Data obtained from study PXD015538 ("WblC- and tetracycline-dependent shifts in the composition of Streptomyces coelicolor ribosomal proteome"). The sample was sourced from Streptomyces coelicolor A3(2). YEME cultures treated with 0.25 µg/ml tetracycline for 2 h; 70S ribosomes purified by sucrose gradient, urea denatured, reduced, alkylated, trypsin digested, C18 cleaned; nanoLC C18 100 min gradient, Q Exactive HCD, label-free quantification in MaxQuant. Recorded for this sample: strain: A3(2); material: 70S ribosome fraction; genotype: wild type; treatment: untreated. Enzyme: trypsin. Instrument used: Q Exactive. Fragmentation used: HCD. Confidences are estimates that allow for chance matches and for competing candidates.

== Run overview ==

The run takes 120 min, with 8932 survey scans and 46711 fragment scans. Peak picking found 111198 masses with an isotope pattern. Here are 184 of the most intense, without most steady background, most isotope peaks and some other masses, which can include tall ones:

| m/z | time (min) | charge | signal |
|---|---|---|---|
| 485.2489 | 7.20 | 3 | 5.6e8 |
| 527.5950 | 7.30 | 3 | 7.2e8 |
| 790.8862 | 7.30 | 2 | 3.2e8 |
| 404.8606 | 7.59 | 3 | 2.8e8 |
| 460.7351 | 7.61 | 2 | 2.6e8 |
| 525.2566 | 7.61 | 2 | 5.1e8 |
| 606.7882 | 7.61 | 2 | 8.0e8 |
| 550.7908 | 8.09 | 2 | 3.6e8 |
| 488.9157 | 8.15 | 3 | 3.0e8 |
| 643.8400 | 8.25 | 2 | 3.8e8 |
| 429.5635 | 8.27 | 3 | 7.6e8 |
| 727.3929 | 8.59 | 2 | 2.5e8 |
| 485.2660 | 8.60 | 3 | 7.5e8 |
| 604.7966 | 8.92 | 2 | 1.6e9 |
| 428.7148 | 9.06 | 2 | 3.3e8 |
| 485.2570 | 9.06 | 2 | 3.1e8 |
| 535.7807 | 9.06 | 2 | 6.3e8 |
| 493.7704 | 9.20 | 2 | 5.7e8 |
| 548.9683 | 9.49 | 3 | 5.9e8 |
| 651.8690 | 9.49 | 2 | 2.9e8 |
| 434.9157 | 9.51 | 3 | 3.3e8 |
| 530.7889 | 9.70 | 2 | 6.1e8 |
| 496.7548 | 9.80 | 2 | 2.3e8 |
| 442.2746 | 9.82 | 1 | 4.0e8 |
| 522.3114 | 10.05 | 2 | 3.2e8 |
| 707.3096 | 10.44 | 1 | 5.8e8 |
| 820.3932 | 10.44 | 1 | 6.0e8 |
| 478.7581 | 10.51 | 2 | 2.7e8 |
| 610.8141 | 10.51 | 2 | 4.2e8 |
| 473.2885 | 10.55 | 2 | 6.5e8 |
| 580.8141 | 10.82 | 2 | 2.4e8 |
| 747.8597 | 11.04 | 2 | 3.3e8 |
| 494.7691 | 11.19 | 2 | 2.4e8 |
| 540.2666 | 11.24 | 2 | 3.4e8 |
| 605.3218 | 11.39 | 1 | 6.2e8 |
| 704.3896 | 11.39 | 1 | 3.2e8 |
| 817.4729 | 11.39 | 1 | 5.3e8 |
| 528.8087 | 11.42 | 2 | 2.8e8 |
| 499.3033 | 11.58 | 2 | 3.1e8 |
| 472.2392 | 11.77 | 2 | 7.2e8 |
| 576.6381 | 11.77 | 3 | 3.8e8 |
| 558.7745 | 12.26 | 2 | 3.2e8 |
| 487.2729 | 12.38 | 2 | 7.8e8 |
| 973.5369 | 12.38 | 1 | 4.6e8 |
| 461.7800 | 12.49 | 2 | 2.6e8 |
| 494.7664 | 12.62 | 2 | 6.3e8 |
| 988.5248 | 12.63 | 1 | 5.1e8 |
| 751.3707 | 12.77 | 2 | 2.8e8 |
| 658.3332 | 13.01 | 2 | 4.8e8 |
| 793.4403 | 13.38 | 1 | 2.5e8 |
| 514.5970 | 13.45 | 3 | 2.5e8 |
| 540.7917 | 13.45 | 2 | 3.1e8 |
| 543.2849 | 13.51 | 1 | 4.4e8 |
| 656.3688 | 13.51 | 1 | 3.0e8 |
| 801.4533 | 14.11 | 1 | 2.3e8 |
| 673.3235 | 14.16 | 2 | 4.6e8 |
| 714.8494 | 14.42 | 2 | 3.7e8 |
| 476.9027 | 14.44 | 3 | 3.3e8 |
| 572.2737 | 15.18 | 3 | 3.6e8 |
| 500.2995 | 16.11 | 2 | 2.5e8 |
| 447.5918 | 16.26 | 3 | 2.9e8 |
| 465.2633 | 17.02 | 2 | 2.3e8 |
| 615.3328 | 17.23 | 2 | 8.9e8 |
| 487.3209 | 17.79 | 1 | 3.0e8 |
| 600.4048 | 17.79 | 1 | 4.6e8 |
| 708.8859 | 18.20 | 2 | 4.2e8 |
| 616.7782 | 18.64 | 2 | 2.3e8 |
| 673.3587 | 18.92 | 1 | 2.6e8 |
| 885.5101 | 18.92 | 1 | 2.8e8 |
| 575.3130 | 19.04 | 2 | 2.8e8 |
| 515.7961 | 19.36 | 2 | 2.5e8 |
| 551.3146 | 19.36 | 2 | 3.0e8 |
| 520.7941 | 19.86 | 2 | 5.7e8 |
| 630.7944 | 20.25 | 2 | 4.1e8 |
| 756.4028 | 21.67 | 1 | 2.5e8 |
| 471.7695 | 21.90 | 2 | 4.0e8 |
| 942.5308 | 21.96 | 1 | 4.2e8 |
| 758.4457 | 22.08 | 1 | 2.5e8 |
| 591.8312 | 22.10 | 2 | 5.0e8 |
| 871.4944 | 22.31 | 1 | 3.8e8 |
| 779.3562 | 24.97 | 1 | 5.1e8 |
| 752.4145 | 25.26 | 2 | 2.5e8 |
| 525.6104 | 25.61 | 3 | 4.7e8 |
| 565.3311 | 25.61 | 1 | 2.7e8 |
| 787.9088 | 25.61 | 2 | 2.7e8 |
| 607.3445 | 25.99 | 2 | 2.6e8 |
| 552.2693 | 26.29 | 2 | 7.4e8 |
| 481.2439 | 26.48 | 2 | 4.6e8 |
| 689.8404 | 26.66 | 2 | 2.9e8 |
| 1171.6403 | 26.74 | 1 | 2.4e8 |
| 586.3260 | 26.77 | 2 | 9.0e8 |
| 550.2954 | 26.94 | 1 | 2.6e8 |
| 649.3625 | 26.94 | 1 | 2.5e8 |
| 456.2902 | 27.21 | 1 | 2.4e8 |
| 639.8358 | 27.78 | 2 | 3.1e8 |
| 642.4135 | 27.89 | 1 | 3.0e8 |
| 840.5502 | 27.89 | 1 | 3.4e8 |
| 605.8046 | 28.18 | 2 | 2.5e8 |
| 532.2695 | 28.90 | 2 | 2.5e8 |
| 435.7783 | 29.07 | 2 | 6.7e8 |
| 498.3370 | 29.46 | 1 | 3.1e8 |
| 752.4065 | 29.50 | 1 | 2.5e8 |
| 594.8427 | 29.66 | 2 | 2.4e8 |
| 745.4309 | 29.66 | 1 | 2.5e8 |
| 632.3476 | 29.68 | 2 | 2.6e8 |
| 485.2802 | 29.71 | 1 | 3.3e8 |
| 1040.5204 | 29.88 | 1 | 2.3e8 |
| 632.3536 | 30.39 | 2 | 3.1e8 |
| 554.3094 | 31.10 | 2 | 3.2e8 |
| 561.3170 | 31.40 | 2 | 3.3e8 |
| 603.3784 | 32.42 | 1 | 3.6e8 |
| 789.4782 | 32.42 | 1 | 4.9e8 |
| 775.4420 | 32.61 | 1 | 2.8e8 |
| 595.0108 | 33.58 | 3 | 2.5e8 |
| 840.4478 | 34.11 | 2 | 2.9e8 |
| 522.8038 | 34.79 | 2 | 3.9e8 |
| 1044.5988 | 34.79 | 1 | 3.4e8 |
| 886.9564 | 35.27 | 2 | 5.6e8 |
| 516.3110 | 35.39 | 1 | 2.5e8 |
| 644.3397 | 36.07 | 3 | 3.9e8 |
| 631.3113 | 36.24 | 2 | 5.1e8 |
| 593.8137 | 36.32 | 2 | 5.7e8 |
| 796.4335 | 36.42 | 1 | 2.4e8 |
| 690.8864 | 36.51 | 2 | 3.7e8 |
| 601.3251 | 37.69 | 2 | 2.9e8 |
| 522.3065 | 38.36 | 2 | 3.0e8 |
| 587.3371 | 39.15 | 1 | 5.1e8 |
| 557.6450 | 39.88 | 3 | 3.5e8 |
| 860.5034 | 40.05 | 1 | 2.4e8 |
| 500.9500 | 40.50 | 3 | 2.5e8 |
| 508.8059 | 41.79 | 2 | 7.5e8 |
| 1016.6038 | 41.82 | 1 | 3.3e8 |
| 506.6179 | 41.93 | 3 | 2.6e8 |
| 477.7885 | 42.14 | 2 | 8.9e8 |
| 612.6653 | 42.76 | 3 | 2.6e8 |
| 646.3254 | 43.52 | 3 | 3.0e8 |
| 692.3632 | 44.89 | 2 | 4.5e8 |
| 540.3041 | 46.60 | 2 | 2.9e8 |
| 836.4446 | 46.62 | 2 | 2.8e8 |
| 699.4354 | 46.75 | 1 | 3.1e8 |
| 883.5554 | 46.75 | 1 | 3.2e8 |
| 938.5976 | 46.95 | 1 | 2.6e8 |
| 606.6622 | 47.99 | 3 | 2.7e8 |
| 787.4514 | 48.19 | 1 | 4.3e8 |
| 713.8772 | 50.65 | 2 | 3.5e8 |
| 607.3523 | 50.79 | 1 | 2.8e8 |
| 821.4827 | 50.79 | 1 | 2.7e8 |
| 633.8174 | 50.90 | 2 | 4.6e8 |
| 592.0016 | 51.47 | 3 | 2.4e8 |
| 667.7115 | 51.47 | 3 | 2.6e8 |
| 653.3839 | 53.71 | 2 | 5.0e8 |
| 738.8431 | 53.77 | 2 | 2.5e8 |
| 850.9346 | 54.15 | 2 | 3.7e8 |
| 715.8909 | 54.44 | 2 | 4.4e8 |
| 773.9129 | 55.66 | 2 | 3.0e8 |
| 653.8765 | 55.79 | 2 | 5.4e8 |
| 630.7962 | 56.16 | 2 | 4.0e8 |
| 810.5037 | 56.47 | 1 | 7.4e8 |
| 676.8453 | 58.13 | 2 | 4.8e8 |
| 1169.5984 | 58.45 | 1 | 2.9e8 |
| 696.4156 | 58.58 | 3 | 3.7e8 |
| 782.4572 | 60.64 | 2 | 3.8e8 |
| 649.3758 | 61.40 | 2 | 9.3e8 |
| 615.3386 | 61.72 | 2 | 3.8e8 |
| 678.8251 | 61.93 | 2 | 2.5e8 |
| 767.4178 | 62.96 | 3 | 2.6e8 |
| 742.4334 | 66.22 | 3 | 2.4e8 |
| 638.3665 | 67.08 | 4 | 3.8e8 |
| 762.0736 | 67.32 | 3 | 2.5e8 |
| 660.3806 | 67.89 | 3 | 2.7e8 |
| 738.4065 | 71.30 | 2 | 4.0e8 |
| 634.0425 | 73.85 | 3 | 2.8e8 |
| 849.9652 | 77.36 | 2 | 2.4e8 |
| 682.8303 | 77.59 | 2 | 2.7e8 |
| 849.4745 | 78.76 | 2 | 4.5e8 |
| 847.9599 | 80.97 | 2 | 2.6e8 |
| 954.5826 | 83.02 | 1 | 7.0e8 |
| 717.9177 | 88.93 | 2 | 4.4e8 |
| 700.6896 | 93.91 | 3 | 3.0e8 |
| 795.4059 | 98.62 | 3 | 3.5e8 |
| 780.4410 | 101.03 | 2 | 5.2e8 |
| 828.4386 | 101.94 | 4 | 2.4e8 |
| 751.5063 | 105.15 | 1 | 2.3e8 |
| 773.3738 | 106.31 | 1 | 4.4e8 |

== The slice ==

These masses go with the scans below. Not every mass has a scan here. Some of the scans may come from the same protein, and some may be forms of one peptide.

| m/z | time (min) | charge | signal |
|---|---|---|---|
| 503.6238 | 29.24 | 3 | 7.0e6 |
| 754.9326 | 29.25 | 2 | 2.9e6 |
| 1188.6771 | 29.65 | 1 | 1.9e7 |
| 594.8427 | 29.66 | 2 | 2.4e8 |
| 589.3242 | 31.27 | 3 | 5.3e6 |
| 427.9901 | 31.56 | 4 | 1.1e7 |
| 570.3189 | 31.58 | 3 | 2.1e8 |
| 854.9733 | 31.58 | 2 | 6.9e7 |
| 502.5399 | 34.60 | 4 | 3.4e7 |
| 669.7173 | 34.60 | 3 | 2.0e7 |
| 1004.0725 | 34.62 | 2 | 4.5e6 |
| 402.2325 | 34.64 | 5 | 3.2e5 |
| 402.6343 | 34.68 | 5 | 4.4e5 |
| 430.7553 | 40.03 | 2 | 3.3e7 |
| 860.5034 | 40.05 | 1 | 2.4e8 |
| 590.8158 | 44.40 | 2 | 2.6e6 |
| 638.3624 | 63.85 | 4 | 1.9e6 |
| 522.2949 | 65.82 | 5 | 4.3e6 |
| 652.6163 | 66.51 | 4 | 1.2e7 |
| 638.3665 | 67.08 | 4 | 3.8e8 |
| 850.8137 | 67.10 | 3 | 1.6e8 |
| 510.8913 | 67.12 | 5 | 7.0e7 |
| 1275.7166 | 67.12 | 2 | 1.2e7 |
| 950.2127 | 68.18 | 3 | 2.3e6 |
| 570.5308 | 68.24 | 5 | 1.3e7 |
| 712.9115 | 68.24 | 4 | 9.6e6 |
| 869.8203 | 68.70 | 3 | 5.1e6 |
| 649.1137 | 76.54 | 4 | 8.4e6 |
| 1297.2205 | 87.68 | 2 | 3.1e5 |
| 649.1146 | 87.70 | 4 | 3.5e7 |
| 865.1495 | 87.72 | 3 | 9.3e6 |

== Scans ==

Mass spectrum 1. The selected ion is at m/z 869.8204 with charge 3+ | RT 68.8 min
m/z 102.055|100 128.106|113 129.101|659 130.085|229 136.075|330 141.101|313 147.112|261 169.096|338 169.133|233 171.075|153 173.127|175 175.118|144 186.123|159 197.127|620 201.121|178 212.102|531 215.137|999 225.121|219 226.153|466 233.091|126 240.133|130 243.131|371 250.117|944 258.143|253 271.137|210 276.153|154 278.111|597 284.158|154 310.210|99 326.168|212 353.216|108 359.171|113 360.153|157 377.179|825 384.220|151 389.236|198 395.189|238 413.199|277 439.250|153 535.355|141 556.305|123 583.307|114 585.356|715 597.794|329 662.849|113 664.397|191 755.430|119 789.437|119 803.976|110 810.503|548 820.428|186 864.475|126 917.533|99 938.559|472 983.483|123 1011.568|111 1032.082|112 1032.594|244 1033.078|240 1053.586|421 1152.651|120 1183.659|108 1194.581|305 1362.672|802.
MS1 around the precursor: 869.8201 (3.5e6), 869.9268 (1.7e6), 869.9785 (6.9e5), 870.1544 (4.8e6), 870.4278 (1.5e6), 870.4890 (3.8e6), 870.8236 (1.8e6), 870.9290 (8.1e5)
Peak labels:
mz,ion
102.055,a1
129.101,y1-H2O
130.085,y1-NH3
147.112,y1
215.137,a2
225.121,b2-H2O
243.131,b2
258.143,y2-H2O
276.153,y2
310.210,int. PVL
326.168,b3-H2O
389.236,y3
413.199,b4-H2O
439.250,int. PVLE
535.355,int. PKPVL
583.307,b6-H2O
585.356,y5
662.849,b12-H2O²⁺
664.397,int. PKPVLE
755.430,y21³⁺
810.503,y7
938.559,y9
1053.586,y10
1152.651,y11
Best hit: ELTSLGLK(cam)EAKDLVDGAPKPVLEK (0.15) or ELTSLGLKEAK(cam)DLVDGAPKPVLEK (0.15) or anything else (0.70)
Protein: Large ribosomal subunit protein bL12 (rplL, P41102), if the peptide is right

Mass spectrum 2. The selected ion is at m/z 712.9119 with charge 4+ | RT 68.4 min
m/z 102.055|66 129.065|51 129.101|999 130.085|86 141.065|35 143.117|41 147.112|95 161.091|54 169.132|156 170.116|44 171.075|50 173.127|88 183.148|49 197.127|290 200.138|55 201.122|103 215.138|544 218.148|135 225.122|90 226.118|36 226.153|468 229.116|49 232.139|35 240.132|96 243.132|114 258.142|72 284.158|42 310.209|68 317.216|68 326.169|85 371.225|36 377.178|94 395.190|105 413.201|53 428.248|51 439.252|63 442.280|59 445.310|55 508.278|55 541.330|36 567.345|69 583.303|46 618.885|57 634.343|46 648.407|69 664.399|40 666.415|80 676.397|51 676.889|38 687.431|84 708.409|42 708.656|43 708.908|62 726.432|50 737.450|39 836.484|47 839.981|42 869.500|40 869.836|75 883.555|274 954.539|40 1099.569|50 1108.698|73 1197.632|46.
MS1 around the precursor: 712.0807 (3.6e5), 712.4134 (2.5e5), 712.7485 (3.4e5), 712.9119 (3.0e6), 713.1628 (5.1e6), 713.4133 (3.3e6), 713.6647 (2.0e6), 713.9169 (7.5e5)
Peak labels:
mz,ion
102.055,a1
129.101,y1-H2O
130.085,y1-NH3
147.112,y1
200.138,y2-H2O
201.122,y2-NH3
215.138,a2
218.148,y2
225.122,b2-H2O
226.118,int. GAP
240.132,int. SLG-H2O
243.132,b2
258.142,int. SLG
310.209,int. PVL
317.216,y3
326.169,b3-H2O
371.225,int. LKE
413.201,b4-H2O
428.248,int. GLKE
439.252,int. PVLE
442.280,y8²⁺
445.310,y4
567.345,int. PVLEK
583.303,b6-H2O
618.885,y12²⁺
634.343,b12-H2O²⁺
664.399,int. PKPVLE
666.415,int. PVLEKV
676.397,y13²⁺
687.431,y6
708.409,parent-H2O⁴⁺
708.656,parent-NH3⁴⁺
708.908,parent-NH3⁴⁺ isotope
839.981,y16²⁺
869.500,y25³⁺
869.836,y25³⁺ isotope
883.555,y8
1108.698,y10
Best hit: ELTSLGLKEAKDLVDGAPKPVLEKVAK (0.90)
Protein: Large ribosomal subunit protein bL12 (rplL, P41102)

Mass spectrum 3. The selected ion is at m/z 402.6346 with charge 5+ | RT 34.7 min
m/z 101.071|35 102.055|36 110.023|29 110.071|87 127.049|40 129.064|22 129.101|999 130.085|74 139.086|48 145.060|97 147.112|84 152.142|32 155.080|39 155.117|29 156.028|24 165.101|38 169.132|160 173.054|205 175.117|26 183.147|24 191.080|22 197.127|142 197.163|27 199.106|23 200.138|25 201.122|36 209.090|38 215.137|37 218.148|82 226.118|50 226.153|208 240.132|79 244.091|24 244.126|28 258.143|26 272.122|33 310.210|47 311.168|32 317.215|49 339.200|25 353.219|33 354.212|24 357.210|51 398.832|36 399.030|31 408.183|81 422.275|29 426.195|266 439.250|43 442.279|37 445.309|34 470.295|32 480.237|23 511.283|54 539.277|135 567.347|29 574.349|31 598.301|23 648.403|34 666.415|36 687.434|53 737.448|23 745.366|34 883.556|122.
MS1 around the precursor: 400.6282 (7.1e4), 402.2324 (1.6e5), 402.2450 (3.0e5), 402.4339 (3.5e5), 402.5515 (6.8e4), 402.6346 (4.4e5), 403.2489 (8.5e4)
Peak labels:
mz,ion
102.055,a1
129.101,y1-H2O
130.085,y1-NH3
147.112,y1
200.138,y2-H2O
201.122,y2-NH3
218.148,y2
226.118,int. GAP
244.091,int. DGA
272.122,int. VDG
310.210,int. PVL
311.168,b3-H2O
317.215,y3
354.212,int. GAPK
357.210,int. KDL
422.275,int. PKPV
426.195,b4-H2O
439.250,int. PVLE
442.279,y8²⁺
445.309,y4
470.295,int. VLEK
539.277,b5-H2O
567.347,int. PVLEK
574.349,y5
666.415,int. PVLEKV
687.434,y6
883.556,y8
Best hit: EAKDLVDGAPKPVLEKVAK picked at isotope +2 (0.90)
Protein: Large ribosomal subunit protein bL12 (rplL, P41102)

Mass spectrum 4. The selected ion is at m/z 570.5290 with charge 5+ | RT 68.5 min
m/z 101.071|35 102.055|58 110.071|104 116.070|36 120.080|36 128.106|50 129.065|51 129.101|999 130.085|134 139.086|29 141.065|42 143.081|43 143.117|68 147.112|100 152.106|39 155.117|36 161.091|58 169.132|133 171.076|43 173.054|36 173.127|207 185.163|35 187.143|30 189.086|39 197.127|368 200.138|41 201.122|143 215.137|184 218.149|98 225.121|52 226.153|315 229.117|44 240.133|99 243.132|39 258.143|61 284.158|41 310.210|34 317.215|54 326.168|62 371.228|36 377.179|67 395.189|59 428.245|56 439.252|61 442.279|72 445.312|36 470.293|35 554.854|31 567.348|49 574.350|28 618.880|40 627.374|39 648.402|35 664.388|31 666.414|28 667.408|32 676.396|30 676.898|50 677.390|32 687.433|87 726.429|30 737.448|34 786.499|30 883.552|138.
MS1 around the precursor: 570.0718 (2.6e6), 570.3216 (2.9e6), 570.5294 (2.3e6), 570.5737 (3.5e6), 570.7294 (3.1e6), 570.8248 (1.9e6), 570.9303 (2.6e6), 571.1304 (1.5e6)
Same neutral mass as scan 2, at another charge and at about the same time. Recurring here: scan 2's y2, y3, y4, y6, y8, y8²⁺, y12²⁺ and y13²⁺.
Peak labels:
mz,ion
102.055,a1
129.101,y1-H2O
130.085,y1-NH3
147.112,y1
200.138,y2-H2O
201.122,y2-NH3
215.137,a2
218.149,y2
225.121,b2-H2O
240.133,int. SLG-H2O
243.132,b2
258.143,int. SLG
310.210,int. PVL
317.215,y3
326.168,b3-H2O
371.228,int. LKE
428.245,int. GLKE
439.252,int. PVLE
442.279,y8²⁺
445.312,y4
470.293,int. VLEK
554.854,y10²⁺
567.348,int. PVLEK
574.350,y5
618.880,y12²⁺
666.414,int. PVLEKV
676.396,y13²⁺
687.433,y6
786.499,y7
883.552,y8
Best hit: ELTSLGLKEAKDLVDGAPKPVLEKVAK (0.90)
Protein: Large ribosomal subunit protein bL12 (rplL, P41102)

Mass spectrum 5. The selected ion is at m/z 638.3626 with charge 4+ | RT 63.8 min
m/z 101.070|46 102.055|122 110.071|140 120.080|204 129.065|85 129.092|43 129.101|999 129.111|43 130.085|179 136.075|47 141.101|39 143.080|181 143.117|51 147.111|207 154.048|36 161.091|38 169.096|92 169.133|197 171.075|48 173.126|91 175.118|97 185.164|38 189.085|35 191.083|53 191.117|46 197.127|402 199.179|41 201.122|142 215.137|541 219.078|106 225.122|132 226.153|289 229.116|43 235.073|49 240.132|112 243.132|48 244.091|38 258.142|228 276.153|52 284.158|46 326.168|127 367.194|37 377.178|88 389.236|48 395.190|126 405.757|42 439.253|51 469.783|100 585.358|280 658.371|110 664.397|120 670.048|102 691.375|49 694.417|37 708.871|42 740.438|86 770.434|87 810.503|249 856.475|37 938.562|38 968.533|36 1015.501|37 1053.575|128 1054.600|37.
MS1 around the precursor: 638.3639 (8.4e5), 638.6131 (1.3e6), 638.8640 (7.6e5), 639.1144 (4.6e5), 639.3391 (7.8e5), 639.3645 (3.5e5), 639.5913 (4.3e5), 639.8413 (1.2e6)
Relative to scan 4, this peptide measures about 298.19 Da lighter. The peaks in common include scan 4's b2 and y1. Shifted by that mass, divided by the ion's charge: that scan's y6 to 389.236 (y3 here), y8 to 585.358 (y5 here), y10²⁺ to 405.757 (y7²⁺ here), y12²⁺ to 469.783 (y9²⁺ here).
Peak labels:
mz,ion
102.055,a1
129.101,y1-H2O
130.085,y1-NH3
147.111,y1
215.137,a2
225.122,b2-H2O
243.132,b2
244.091,int. DGA
258.142,y2-H2O
276.153,y2
326.168,b3-H2O
389.236,y3
405.757,y7²⁺
439.253,int. PVLE
469.783,y9²⁺
585.358,y5
664.397,int. PKPVLE
691.375,b13-NH3²⁺
810.503,y7
938.562,y9
1053.575,y10
Best hit: ELTSLGLKEAKDLVDGAPKPVLEK (0.90)
Protein: Large ribosomal subunit protein bL12 (rplL, P41102)

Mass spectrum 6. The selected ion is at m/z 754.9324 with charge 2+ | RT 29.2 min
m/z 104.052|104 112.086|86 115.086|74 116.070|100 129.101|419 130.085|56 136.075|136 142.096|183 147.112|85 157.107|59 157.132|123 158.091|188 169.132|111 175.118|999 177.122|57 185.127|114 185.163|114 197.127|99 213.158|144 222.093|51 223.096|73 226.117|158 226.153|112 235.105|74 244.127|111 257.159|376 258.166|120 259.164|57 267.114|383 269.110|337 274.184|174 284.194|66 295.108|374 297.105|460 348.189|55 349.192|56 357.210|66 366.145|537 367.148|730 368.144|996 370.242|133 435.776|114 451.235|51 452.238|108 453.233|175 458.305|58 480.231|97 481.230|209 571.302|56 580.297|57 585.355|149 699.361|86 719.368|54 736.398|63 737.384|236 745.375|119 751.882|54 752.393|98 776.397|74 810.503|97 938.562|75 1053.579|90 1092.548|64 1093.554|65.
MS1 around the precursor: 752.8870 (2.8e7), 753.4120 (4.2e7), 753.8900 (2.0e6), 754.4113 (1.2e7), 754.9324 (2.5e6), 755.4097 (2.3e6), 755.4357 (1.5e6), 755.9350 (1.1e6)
Compared with scan 5, this peptide measures about 1041.57 Da lighter. Shared peaks include that scan's y1, y5, y7, y9 and y10.
Peak labels:
mz,ion
129.101,y1-H2O
130.085,y1-NH3
147.112,y1
226.117,b2-H2O
244.127,b2
357.210,b3
571.302,b5
585.355,y5
699.361,b7
810.503,y7
938.562,y9
1053.579,y10
Best hit: KDLVDGAPKPVLEK (0.85) or anything else (0.15)
Protein: Large ribosomal subunit protein bL12 (rplL, P41102)

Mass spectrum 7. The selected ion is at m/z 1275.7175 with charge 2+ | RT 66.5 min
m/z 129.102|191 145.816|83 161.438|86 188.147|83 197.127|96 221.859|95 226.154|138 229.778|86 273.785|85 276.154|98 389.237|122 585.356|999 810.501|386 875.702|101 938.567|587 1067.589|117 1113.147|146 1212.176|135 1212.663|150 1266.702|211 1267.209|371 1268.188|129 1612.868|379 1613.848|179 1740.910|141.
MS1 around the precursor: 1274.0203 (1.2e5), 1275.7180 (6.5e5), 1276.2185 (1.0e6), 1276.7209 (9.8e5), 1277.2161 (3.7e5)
The same neutral mass as scan 5, in a different charge state, but 3 min later. The peaks in common include scan 5's y2, y3, y5, y7 and y9.
Peak labels:
mz,ion
129.102,y1-H2O
197.127,int. PV
226.154,int. PK
276.154,y2
389.237,y3
585.356,y5
810.501,y7
938.567,y9
1266.702,parent-H2O²⁺
1267.209,parent-NH3²⁺
1612.868,b15
1740.910,b17
Best hit: ELTSLGLKEAKDLVDGAPKPVLEK (0.60) or anything else (0.40)
Protein: Large ribosomal subunit protein bL12 (rplL, P41102), if the peptide is right

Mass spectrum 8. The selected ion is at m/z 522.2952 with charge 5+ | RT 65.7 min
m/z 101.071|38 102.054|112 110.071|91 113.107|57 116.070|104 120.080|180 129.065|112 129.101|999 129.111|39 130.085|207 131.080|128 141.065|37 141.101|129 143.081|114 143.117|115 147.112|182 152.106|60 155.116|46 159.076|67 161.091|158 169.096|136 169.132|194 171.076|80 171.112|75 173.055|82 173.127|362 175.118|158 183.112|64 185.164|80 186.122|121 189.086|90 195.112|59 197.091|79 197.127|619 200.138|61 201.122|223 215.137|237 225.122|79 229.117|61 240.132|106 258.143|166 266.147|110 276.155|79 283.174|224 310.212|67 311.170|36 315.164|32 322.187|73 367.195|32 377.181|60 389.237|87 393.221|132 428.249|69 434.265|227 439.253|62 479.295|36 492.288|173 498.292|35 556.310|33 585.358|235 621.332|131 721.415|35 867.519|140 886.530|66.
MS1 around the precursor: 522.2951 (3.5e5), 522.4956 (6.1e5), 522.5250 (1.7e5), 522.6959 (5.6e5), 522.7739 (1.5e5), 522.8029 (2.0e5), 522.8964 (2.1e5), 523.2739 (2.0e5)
Peak labels:
mz,ion
102.054,a1
129.101,y1-H2O
130.085,y1-NH3
147.112,y1
215.137,a2
225.122,b2-H2O
258.143,y2-H2O
276.155,y2
310.212,int. PVL
315.164,int. AKD
389.237,y3
428.249,int. GLKE
434.265,y7²⁺
439.253,int. PVLE
479.295,int. PK(cam)PV
498.292,y9²⁺
585.358,y5
721.415,int. PK(cam)PVLE
867.519,y7
Best hit: ELTSLGLKEAKDLVDGAPK(cam)PVLEK (0.40) or anything else (0.60)
Protein: Large ribosomal subunit protein bL12 (rplL, P41102), if the peptide is right

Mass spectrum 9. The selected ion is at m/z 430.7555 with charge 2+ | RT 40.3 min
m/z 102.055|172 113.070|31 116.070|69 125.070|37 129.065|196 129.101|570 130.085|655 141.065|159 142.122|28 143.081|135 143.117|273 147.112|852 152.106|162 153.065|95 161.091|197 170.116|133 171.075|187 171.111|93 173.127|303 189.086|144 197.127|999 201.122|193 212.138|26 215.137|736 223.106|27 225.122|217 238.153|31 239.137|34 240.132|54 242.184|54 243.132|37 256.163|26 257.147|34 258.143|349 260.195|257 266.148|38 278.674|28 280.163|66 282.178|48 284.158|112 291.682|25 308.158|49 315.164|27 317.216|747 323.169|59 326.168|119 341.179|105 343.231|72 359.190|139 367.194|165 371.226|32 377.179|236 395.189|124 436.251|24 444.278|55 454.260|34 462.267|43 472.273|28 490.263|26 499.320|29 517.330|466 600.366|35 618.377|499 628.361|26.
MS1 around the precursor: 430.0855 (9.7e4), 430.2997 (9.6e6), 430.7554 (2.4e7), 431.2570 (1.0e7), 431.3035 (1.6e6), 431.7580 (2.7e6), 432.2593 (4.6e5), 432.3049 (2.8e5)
Peak labels:
mz,ion
102.055,a1
129.101,y1-H2O
130.085,y1-NH3
143.117,int. LG-CO
147.112,y1
161.091,int. TS-CO
171.075,int. TS-H2O
171.111,int. LG
173.127,int. SL-CO
189.086,int. TS
201.122,int. SL
215.137,a2
225.122,b2-H2O
240.132,int. SLG-H2O
242.184,y2-H2O
243.132,b2
258.143,int. SLG
260.195,y2
317.216,y3
326.168,b3-H2O
359.190,int. TSLG
371.226,int. SLGL
499.320,y5-H2O
517.330,y5
600.366,y6-H2O
618.377,y6
Best hit: ELTSLGLK (0.99)
Protein: Large ribosomal subunit protein bL12 (rplL, P41102)

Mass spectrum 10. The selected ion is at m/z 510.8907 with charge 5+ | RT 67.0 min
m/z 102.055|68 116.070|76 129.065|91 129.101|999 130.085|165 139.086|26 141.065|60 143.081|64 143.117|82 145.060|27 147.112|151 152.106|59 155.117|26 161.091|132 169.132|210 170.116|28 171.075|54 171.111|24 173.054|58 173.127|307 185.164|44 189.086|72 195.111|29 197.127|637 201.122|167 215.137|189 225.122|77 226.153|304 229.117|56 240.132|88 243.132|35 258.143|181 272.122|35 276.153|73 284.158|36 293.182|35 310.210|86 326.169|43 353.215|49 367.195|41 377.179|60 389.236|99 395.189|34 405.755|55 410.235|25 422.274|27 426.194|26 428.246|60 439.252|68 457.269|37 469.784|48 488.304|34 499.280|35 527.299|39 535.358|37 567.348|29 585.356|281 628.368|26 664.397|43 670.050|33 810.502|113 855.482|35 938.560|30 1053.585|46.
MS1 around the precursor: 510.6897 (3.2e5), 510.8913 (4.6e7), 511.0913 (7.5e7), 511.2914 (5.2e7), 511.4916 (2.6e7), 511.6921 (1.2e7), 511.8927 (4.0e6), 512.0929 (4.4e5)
Same neutral mass as scan 5, in a different charge state, but 3 min later. Shared peaks include that scan's y2, y3, y5, y7, y7²⁺, y9, y9²⁺ and y10.
Peak labels:
mz,ion
102.055,a1
129.101,y1-H2O
130.085,y1-NH3
147.112,y1
215.137,a2
225.122,b2-H2O
243.132,b2
258.143,y2-H2O
272.122,int. VDG
276.153,y2
293.182,y5²⁺
310.210,int. PVL
326.169,b3-H2O
389.236,y3
405.755,y7²⁺
422.274,int. PKPV
428.246,int. GLKE
439.252,int. PVLE
469.784,y9²⁺
488.304,y4
527.299,y10²⁺
535.358,int. PKPVL
567.348,y5-H2O
585.356,y5
664.397,int. PKPVLE
810.502,y7
938.560,y9
1053.585,y10
Best hit: ELTSLGLKEAKDLVDGAPKPVLEK (0.90)
Protein: Large ribosomal subunit protein bL12 (rplL, P41102)

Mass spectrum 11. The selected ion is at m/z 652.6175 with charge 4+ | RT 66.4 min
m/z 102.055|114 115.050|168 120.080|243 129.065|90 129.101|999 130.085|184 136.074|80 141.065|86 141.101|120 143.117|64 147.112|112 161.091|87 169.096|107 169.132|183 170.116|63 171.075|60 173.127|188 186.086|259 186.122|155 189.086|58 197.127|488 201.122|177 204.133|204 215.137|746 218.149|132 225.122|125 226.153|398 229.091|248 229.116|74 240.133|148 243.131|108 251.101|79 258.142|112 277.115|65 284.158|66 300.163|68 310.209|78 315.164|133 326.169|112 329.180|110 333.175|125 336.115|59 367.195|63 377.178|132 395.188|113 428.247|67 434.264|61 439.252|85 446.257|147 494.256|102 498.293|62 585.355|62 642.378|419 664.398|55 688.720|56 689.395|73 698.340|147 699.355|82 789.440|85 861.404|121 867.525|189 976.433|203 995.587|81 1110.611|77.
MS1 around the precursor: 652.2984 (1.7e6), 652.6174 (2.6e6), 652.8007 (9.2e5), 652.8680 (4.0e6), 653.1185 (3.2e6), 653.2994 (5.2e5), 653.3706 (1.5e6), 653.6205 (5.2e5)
Peak labels:
mz,ion
102.055,a1
129.101,y1-H2O
130.085,y1-NH3
147.112,y1
215.137,a2
225.122,b2-H2O
240.133,int. SLG-H2O
243.131,b2
258.142,int. SLG
310.209,int. PVL
315.164,y2-H2O
326.169,b3-H2O
329.180,int. KEA
333.175,y2
428.247,y3-H2O
434.264,y7²⁺
446.257,y3
498.293,y9²⁺
642.378,y5
688.720,y19³⁺
867.525,y7
995.587,y9
1110.611,y10
Best hit: ELTSLGLKEAKDLVDGAPKPVLE(cam)K (0.35) or anything else (0.65)
Protein: Large ribosomal subunit protein bL12 (rplL, P41102), if the peptide is right

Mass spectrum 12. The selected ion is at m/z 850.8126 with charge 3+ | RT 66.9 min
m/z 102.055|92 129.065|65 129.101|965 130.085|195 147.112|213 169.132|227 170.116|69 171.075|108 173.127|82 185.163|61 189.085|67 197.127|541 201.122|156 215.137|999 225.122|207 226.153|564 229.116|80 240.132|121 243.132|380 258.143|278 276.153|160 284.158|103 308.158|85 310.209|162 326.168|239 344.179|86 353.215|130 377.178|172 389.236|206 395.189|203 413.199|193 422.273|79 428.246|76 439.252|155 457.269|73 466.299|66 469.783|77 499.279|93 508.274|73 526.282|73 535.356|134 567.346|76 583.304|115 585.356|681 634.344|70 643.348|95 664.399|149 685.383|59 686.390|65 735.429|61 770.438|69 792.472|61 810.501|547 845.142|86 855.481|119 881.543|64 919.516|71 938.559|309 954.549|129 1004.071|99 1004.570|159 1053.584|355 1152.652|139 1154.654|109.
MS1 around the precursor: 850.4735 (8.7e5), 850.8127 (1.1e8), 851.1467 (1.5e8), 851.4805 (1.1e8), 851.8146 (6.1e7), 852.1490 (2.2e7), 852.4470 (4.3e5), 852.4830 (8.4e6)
The same neutral mass as scan 10, at another charge and at about the same time. Shared peaks include scan 10's y1, y2, y3, y5, y7, y9, y9²⁺ and y10.
Peak labels:
mz,ion
102.055,a1
129.065,int. GA
129.101,y1-H2O
130.085,y1-NH3
147.112,y1
169.132,int. PV-CO
171.075,int. TS-H2O
173.127,int. SL-CO
189.085,int. TS
197.127,int. PV
201.122,int. SL
215.137,a2
225.122,b2-H2O
226.153,int. PK
229.116,int. DL
243.132,b2
258.143,y2-H2O
276.153,y2
310.209,int. PVL
326.168,b3-H2O
344.179,b3
389.236,y3
413.199,b4-H2O
422.273,int. PKPV
428.246,int. GLKE
439.252,int. PVLE
469.783,y9²⁺
526.282,b5-H2O
535.356,int. PKPVL
567.346,y5-H2O
583.304,b6-H2O
585.356,y5
634.344,b12-H2O²⁺
643.348,b12²⁺
664.399,int. PKPVLE
810.501,y7
845.142,parent-NH3³⁺
881.543,y8
938.559,y9
1004.071,y19²⁺
1004.570,y19²⁺ isotope
1053.584,y10
1152.652,y11
1154.654,y22²⁺
Best hit: ELTSLGLKEAKDLVDGAPKPVLEK (0.99)
Protein: Large ribosomal subunit protein bL12 (rplL, P41102)

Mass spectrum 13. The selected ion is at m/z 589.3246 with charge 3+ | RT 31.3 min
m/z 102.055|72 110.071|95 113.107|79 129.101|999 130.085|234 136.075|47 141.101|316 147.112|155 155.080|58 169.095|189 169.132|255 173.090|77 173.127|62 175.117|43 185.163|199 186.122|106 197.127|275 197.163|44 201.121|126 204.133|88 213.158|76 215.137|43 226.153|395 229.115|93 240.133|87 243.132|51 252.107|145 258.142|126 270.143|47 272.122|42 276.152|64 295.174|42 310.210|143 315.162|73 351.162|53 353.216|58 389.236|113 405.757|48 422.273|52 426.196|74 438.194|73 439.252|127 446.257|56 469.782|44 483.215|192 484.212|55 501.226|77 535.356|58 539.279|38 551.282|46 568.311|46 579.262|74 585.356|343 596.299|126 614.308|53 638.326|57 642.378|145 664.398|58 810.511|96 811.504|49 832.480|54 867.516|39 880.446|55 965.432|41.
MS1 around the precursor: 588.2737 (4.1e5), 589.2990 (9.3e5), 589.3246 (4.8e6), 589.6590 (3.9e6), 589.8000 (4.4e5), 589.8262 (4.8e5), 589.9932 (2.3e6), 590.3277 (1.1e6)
Relative to scan 6, the neutral mass is about 257.10 Da heavier. Recurring here: scan 6's y1, y5 and y7. Shifted by that mass: that scan's b2 to 501.226 (b4 here), b3 to 614.308 (b5 here).
Peak labels:
mz,ion
102.055,Imm-E
129.101,y1-H2O
130.085,y1-NH3
147.112,y1
258.142,y2-H2O
272.122,int. VDG
276.152,y2
310.210,int. PVL
315.162,int. AKD
389.236,y3
405.757,y7²⁺
422.273,int. PKPV
439.252,int. PVLE
469.782,y9²⁺
483.215,b4-H2O
501.226,b4
535.356,int. PKPVL
568.311,y11-NH3²⁺
585.356,y5
596.299,b5-H2O
614.308,b5
664.398,int. PKPVLE
810.511,y7
Best hit: (cam)-EAKDLVDGAPKPVLEK (0.60) or EAK(cam)DLVDGAPKPVLEK (0.10) or anything else (0.30)
Protein: Large ribosomal subunit protein bL12 (rplL, P41102), if the peptide is right

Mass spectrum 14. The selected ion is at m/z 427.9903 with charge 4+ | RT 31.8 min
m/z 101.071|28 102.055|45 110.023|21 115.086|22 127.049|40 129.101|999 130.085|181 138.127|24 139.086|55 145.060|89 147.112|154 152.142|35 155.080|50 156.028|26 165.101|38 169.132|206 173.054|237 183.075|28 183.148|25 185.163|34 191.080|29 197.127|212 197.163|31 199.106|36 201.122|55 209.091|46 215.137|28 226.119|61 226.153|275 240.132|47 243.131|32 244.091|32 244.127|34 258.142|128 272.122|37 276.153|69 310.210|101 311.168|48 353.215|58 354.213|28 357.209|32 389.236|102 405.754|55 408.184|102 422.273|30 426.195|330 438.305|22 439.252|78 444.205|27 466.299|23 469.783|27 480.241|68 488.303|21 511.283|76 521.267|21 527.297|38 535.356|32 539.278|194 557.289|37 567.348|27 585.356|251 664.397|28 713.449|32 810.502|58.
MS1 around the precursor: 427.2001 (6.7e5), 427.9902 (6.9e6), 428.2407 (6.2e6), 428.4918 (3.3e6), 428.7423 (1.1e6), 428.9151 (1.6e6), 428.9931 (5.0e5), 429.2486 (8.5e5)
Against scan 6, this peptide measures about 200.08 Da heavier. Shared peaks include scan 6's y1, y5 and y7. Shifted by that mass: that scan's b2 to 444.205 (b4 here), b3 to 557.289 (b5 here).
Peak labels:
mz,ion
102.055,a1
129.101,y1-H2O
130.085,y1-NH3
147.112,y1
183.075,b2-H2O
226.119,int. GAP
244.091,int. DGA
258.142,y2-H2O
272.122,int. VDG
276.153,y2
310.210,int. PVL
311.168,b3-H2O
354.213,int. GAPK
357.209,int. KDL
389.236,y3
405.754,y7²⁺
422.273,int. PKPV
426.195,b4-H2O
438.305,int. KPVL
439.252,int. PVLE
444.205,b4
469.783,y9²⁺
488.303,y4
527.297,y10²⁺
535.356,int. PKPVL
539.278,b5-H2O
557.289,b5
567.348,y5-H2O
585.356,y5
664.397,int. PKPVLE
713.449,y6
810.502,y7
Best hit: EAKDLVDGAPKPVLEK (0.99)
Protein: Large ribosomal subunit protein bL12 (rplL, P41102)

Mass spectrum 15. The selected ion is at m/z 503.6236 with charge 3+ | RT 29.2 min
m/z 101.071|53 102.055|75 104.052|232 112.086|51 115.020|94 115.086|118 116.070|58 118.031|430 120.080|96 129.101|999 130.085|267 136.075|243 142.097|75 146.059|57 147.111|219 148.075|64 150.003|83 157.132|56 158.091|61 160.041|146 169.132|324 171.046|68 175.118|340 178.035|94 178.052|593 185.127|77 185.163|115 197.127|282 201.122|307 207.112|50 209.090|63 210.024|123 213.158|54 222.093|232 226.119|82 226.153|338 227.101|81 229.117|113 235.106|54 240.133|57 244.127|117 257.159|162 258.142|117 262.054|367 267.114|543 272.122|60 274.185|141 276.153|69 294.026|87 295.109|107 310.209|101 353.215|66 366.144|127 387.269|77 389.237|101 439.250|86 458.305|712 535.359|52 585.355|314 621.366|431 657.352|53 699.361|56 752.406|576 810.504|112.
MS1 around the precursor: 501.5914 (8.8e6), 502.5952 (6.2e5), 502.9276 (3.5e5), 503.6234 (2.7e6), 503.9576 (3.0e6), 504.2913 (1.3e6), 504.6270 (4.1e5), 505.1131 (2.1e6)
The same neutral mass as scan 6, in a different charge state and at about the same time. The peaks in common include scan 6's b2, b7, y1, y5 and y7.
Peak labels:
mz,ion
102.055,Imm-E
129.101,y1-H2O
130.085,y1-NH3
147.111,y1
226.119,b2-H2O
227.101,b2-NH3
244.127,b2
258.142,y2-H2O
276.153,y2
389.237,y3
439.250,b4-NH3
585.355,y5
699.361,b7
810.504,y7
Best hit: KDLVDGAPKPVLEK (0.90)
Protein: Large ribosomal subunit protein bL12 (rplL, P41102)

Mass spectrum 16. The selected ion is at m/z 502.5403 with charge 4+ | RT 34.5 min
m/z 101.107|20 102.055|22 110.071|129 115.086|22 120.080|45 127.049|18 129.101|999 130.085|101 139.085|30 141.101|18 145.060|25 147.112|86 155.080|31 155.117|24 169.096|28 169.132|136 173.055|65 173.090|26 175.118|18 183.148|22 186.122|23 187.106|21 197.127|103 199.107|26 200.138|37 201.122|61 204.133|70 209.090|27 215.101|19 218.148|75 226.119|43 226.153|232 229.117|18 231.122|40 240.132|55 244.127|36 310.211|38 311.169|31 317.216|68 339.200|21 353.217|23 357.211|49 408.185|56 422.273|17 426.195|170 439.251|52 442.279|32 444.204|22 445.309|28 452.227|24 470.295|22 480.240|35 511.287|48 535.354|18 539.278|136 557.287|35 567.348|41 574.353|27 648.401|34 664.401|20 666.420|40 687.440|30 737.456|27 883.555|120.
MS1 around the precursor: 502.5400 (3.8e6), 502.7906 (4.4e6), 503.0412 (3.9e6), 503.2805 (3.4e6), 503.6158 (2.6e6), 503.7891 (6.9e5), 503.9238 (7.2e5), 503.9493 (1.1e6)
Against scan 14, the neutral mass is about 298.20 Da heavier. The peaks in common include that scan's b4, b5 and y1. Moved by the same mass: scan 14's y2 to 574.353 (y5 here), y3 to 687.440 (y6 here), y5 to 883.555 (y8 here).
Peak labels:
mz,ion
101.107,Imm-K
102.055,a1
129.101,y1-H2O
130.085,y1-NH3
147.112,y1
173.090,a2
200.138,y2-H2O
201.122,y2-NH3
218.148,y2
310.211,int. PVL
311.169,b3-H2O
317.216,y3
357.211,int. KDL
422.273,int. PKPV
426.195,b4-H2O
439.251,int. PVLE
442.279,y8²⁺
444.204,b4
445.309,y4
470.295,int. VLEK
535.354,int. PKPVL
539.278,b5-H2O
557.287,b5
567.348,int. PVLEK
574.353,y5
664.401,int. PKPVLE
687.440,y6
883.555,y8
Best hit: EAKDLVDGAPKPVLEKVAK (0.99)
Protein: Large ribosomal subunit protein bL12 (rplL, P41102)

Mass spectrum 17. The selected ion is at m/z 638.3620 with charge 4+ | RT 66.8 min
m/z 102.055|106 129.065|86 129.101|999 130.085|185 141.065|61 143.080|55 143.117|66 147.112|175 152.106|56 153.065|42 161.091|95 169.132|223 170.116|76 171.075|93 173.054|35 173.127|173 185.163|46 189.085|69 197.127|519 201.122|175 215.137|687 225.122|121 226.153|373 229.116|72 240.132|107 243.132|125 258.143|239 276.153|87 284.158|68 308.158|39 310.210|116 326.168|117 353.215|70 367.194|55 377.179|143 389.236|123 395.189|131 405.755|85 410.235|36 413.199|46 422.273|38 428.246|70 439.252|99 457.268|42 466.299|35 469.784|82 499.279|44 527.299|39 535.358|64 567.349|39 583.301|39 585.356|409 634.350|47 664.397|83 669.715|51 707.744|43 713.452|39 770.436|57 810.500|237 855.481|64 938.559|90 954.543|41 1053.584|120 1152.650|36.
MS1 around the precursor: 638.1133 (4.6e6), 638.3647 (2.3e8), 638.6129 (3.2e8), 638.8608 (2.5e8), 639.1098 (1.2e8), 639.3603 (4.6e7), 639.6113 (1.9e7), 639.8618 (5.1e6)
Same neutral mass as scan 10, in a different charge state and at about the same time. Recurring here: scan 10's y3, y5, y7, y7²⁺, y9, y9²⁺, y10 and y10²⁺.
Peak labels:
mz,ion
102.055,a1
129.065,int. GA
129.101,y1-H2O
130.085,y1-NH3
147.112,y1
161.091,int. TS-CO
169.132,int. PV-CO
171.075,int. TS-H2O
173.054,int. DG
173.127,int. SL-CO
189.085,int. TS
197.127,int. PV
201.122,int. SL
215.137,a2
225.122,b2-H2O
226.153,int. PK
229.116,int. DL
243.132,b2
258.143,y2-H2O
276.153,y2
310.210,int. PVL
326.168,b3-H2O
389.236,y3
405.755,y7²⁺
413.199,b4-H2O
422.273,int. PKPV
428.246,int. GLKE
439.252,int. PVLE
469.784,y9²⁺
527.299,y10²⁺
535.358,int. PKPVL
567.349,y5-H2O
583.301,b6-H2O
585.356,y5
664.397,int. PKPVLE
669.715,y19³⁺
713.452,y6
810.500,y7
938.559,y9
1053.584,y10
1152.650,y11
Best hit: ELTSLGLKEAKDLVDGAPKPVLEK (0.90)
Protein: Large ribosomal subunit protein bL12 (rplL, P41102)

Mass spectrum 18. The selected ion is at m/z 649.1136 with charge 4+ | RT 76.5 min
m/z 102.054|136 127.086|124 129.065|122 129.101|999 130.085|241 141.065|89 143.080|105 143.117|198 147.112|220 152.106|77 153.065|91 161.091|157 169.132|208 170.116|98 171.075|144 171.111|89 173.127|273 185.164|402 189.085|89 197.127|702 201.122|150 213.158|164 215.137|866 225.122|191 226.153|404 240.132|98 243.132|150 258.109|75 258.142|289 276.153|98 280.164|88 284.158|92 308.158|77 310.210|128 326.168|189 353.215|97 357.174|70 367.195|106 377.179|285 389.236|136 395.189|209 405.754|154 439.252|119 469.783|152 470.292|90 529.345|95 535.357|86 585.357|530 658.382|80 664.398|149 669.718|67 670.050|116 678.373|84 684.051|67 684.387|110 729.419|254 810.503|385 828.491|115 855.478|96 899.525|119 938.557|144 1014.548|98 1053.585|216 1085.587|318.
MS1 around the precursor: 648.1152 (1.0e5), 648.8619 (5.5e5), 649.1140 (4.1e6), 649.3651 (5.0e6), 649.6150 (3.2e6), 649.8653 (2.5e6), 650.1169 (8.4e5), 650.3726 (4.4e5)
Peak labels: no ion series assigned
Best hit: unassigned

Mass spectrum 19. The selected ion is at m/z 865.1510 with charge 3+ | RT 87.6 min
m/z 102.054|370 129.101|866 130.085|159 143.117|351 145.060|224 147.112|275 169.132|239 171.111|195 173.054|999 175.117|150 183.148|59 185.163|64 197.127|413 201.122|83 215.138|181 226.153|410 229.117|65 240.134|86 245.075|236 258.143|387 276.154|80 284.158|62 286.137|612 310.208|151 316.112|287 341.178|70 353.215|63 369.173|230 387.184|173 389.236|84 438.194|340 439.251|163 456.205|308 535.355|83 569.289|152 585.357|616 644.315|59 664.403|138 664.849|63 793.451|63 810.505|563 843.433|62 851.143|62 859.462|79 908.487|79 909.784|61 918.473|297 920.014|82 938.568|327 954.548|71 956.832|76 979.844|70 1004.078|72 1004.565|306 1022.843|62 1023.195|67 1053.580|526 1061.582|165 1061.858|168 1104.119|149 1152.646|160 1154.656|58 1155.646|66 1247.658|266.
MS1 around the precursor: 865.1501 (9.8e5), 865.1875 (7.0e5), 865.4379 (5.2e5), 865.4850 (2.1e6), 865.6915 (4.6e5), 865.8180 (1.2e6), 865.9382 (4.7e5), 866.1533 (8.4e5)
Relative to scan 5, the neutral mass is about 43.01 Da heavier. Shared peaks include that scan's y1, y2, y3, y5, y7, y9 and y10. Moved by the same mass: that scan's b2 to 286.137.
Peak labels:
mz,ion
102.054,Imm-E
129.101,y1-H2O
130.085,y1-NH3
143.117,int. LG-CO
145.060,a1
147.112,y1
169.132,int. PV-CO
171.111,int. LG
173.054,b1
197.127,int. PV
201.122,int. SL
215.138,int. LT
226.153,int. PK
229.117,int. DL
258.143,a2
276.154,y2
286.137,b2
310.208,int. PVL
369.173,b3-H2O
387.184,b3
389.236,y3
439.251,int. PVLE
456.205,b4-H2O
535.355,int. PKPVL
569.289,b5-H2O
585.357,y5
644.315,b6
664.849,b12²⁺
810.505,y7
859.462,parent-NH3³⁺
938.568,y9
1004.078,y19²⁺
1053.580,y10
1104.119,y21²⁺
1152.646,y11
1154.656,y22²⁺
Best hit: (carb)-ELTSLGLKEAKDLVDGAPKPVLEK (0.90)
Protein: Large ribosomal subunit protein bL12 (rplL, P41102)

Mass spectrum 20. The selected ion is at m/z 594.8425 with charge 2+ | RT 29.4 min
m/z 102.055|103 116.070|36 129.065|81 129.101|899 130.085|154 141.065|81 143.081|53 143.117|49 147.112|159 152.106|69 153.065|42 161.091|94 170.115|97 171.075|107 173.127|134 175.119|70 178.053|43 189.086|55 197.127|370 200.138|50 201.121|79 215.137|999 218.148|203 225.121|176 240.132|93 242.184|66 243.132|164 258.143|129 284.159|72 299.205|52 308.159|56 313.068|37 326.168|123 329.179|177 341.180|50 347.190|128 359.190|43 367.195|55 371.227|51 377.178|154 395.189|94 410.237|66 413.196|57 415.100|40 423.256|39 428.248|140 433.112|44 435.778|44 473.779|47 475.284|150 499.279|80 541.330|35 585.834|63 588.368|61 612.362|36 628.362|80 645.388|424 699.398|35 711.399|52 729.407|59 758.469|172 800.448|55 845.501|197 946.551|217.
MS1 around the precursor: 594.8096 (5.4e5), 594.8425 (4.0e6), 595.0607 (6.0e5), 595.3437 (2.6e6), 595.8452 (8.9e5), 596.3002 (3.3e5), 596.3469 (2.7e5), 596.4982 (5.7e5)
Relative to scan 9, the neutral mass is about 328.17 Da heavier. The peaks in common include scan 9's b2 and y1. Moved by the same mass: scan 9's y2 to 588.368 (y5 here), y3 to 645.388 (y6 here), y5 to 845.501 (y8 here), y6 to 946.551 (y9 here).
Peak labels:
mz,ion
102.055,a1
129.101,y1-H2O
130.085,y1-NH3
147.112,y1
161.091,int. TS-CO
171.075,int. TS-H2O
189.086,int. TS
200.138,y2-H2O
201.121,y2-NH3
215.137,a2
218.148,y2
225.121,b2-H2O
240.132,int. KE-H2O
242.184,int. LK
243.132,b2
258.143,int. KE
299.205,int. GLK
326.168,b3-H2O
329.179,y3-H2O
347.190,y3
359.190,int. TSLG
371.227,y7-NH3²⁺
413.196,b4-H2O
423.256,y8²⁺
428.248,int. GLKE
473.779,y9²⁺
475.284,y4
585.834,parent-H2O²⁺
588.368,y5
628.362,y6-NH3
645.388,y6
758.469,y7
845.501,y8
946.551,y9
Best hit: ELTSLGLKEAK (0.99)
Protein: Large ribosomal subunit protein bL12 (rplL, P41102)

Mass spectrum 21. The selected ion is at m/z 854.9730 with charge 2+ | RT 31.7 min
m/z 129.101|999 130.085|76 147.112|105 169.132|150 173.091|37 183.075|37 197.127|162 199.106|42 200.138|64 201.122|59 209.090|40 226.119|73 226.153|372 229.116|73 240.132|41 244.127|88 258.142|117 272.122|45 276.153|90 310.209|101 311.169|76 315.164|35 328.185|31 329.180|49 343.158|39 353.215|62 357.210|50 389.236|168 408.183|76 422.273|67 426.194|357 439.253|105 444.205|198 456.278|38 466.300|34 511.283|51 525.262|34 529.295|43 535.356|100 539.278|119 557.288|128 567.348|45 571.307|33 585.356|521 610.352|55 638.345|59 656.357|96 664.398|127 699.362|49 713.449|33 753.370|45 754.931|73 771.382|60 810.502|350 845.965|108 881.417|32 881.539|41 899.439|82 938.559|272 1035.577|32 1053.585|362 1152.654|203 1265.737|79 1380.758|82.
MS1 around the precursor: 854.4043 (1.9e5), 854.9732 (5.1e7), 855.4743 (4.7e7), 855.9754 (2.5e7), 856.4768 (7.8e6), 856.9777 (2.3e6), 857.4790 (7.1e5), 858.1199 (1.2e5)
Same neutral mass as scan 14, in a different charge state and at about the same time. The peaks in common include that scan's b4, b5, y1, y2, y3, y5, y6 and y7.
Peak labels:
mz,ion
129.101,y1-H2O
130.085,y1-NH3
147.112,y1
169.132,int. PV-CO
173.091,a2
183.075,b2-H2O
197.127,int. PV
200.138,int. AK
201.122,int. DL-CO
226.119,int. GAP
226.153,int. PK
229.116,int. DL
244.127,int. KD
258.142,y2-H2O
272.122,int. VDG
276.153,y2
310.209,int. PVL
311.169,b3-H2O
315.164,int. AKD
328.185,int. DLV
329.180,b3
343.158,int. VDGA
357.210,int. KDL
389.236,y3
422.273,int. PKPV
426.194,b4-H2O
439.253,int. PVLE
444.205,b4
456.278,int. KDLV
529.295,a5
535.356,int. PKPVL
539.278,b5-H2O
557.288,b5
567.348,y5-H2O
585.356,y5
638.345,b6-H2O
656.357,b6
664.398,int. PKPVLE
713.449,y6
753.370,b7-H2O
754.931,y14²⁺
771.382,b7
810.502,y7
845.965,parent-H2O²⁺
881.539,y8
899.439,b9
938.559,y9
1035.577,y10-H2O
1053.585,y10
1152.654,y11
1265.737,y12
1380.758,y13
Best hit: EAKDLVDGAPKPVLEK (0.99)
Protein: Large ribosomal subunit protein bL12 (rplL, P41102)

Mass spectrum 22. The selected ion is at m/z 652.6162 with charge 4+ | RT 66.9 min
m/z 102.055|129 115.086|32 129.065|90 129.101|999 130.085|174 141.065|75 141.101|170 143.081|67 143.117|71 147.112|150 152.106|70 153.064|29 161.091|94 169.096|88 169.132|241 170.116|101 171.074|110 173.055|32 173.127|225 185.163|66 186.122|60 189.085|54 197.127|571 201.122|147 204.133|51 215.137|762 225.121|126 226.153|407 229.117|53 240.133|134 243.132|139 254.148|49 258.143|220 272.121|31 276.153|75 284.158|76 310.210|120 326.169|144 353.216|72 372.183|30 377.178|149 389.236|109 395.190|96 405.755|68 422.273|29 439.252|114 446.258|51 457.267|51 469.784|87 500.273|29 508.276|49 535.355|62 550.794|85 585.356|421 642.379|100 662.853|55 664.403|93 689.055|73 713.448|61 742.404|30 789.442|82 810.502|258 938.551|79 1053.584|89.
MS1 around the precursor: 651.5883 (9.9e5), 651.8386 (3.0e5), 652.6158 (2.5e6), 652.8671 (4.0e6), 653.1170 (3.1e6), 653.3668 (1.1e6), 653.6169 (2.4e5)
Peak labels:
mz,ion
102.055,a1
129.101,y1-H2O
130.085,y1-NH3
147.112,y1
215.137,a2
225.121,b2-H2O
243.132,b2
258.143,y2-H2O
272.121,int. VDG
276.153,y2
310.210,int. PVL
326.169,b3-H2O
389.236,y3
405.755,y7²⁺
422.273,int. PKPV
439.252,int. PVLE
469.784,y9²⁺
535.355,int. PKPVL
585.356,y5
662.853,b12-H2O²⁺
713.448,y6
810.502,y7
938.551,y9
1053.584,y10
Best hit: ELTSLGLK(cam)EAKDLVDGAPKPVLEK (0.15) or ELTSLGLKEAK(cam)DLVDGAPKPVLEK (0.15) or anything else (0.70)
Protein: Large ribosomal subunit protein bL12 (rplL, P41102), if the peptide is right

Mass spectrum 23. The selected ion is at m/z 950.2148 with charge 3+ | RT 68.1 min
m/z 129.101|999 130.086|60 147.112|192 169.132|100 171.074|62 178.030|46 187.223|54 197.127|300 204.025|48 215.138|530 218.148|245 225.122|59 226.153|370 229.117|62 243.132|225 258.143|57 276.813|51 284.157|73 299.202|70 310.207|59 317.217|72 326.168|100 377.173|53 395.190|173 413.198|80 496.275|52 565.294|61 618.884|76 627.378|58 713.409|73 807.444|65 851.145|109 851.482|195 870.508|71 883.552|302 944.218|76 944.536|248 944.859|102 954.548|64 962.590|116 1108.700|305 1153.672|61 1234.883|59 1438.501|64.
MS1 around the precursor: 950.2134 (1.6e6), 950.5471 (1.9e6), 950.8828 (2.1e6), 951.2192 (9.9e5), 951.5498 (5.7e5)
The same neutral mass as scan 2, at another charge and at about the same time. Shared peaks include that scan's b2, y1, y2, y3, y8, y10 and y12²⁺.
Peak labels:
mz,ion
129.101,y1-H2O
130.086,y1-NH3
147.112,y1
169.132,int. PV-CO
197.127,int. PV
215.138,a2
218.148,y2
225.122,b2-H2O
226.153,int. PK
229.117,int. DL
243.132,b2
258.143,int. KE
310.207,int. PVL
317.217,y3
326.168,b3-H2O
413.198,b4-H2O
618.884,y12²⁺
883.552,y8
944.536,parent-NH3³⁺
1108.700,y10
Best hit: ELTSLGLKEAKDLVDGAPKPVLEKVAK (0.90)
Protein: Large ribosomal subunit protein bL12 (rplL, P41102)

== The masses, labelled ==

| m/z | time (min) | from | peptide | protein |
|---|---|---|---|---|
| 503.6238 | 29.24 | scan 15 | KDLVDGAPKPVLEK | rplL |
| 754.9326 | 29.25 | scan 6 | KDLVDGAPKPVLEK | rplL |
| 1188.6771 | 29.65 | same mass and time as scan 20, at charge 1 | ELTSLGLKEAK | rplL |
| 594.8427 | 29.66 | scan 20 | ELTSLGLKEAK | rplL |
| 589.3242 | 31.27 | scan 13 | (cam)-EAKDLVDGAPKPVLEK (uncertain) | rplL, if the peptide is right |
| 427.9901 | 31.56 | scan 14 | EAKDLVDGAPKPVLEK | rplL |
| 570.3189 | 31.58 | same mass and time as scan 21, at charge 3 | EAKDLVDGAPKPVLEK | rplL |
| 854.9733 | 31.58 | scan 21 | EAKDLVDGAPKPVLEK | rplL |
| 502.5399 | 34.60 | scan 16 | EAKDLVDGAPKPVLEKVAK | rplL |
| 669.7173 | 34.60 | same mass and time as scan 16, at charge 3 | EAKDLVDGAPKPVLEKVAK | rplL |
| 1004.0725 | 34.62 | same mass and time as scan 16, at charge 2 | EAKDLVDGAPKPVLEKVAK | rplL |
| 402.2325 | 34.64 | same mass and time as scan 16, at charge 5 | EAKDLVDGAPKPVLEKVAK | rplL |
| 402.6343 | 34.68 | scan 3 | EAKDLVDGAPKPVLEKVAK picked at isotope +2 | rplL |
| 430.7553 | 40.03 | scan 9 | ELTSLGLK | rplL |
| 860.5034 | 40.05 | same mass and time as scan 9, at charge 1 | ELTSLGLK | rplL |
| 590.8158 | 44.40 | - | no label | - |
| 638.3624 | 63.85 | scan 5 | ELTSLGLKEAKDLVDGAPKPVLEK | rplL |
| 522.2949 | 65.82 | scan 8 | ELTSLGLKEAKDLVDGAPK(cam)PVLEK (only a guess) | rplL, if the peptide is right |
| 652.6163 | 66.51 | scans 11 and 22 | ELTSLGLKEAKDLVDGAPKPVLE(cam)K (only a guess) | rplL, if the peptide is right |
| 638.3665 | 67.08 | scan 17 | ELTSLGLKEAKDLVDGAPKPVLEK | rplL |
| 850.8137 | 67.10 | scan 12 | ELTSLGLKEAKDLVDGAPKPVLEK | rplL |
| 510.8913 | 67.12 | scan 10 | ELTSLGLKEAKDLVDGAPKPVLEK | rplL |
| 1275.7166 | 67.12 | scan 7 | ELTSLGLKEAKDLVDGAPKPVLEK (uncertain) | rplL, if the peptide is right |
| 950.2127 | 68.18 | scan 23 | ELTSLGLKEAKDLVDGAPKPVLEKVAK | rplL |
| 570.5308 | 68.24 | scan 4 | ELTSLGLKEAKDLVDGAPKPVLEKVAK | rplL |
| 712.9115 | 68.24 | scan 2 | ELTSLGLKEAKDLVDGAPKPVLEKVAK | rplL |
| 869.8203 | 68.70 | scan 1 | ELTSLGLK(cam)EAKDLVDGAPKPVLEK (only a guess) | rplL, if the peptide is right |
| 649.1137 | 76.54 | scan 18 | no label | - |
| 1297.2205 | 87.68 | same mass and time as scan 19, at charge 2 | (carb)-ELTSLGLKEAKDLVDGAPKPVLEK | rplL |
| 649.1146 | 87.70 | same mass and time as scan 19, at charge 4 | (carb)-ELTSLGLKEAKDLVDGAPKPVLEK | rplL |
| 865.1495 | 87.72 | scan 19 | (carb)-ELTSLGLKEAKDLVDGAPKPVLEK | rplL |

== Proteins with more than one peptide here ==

- Scans 2, 3, 4, 5, 6, 9, 10, 12, 14, 15, 16, 17, 19, 20, 21 and 23: 7 peptides of Large ribosomal subunit protein bL12 (rplL, P41102). These scans cover residues 81-107 of its 127 residues. Scans 1, 7, 8, 11, 13 and 22 may belong here too.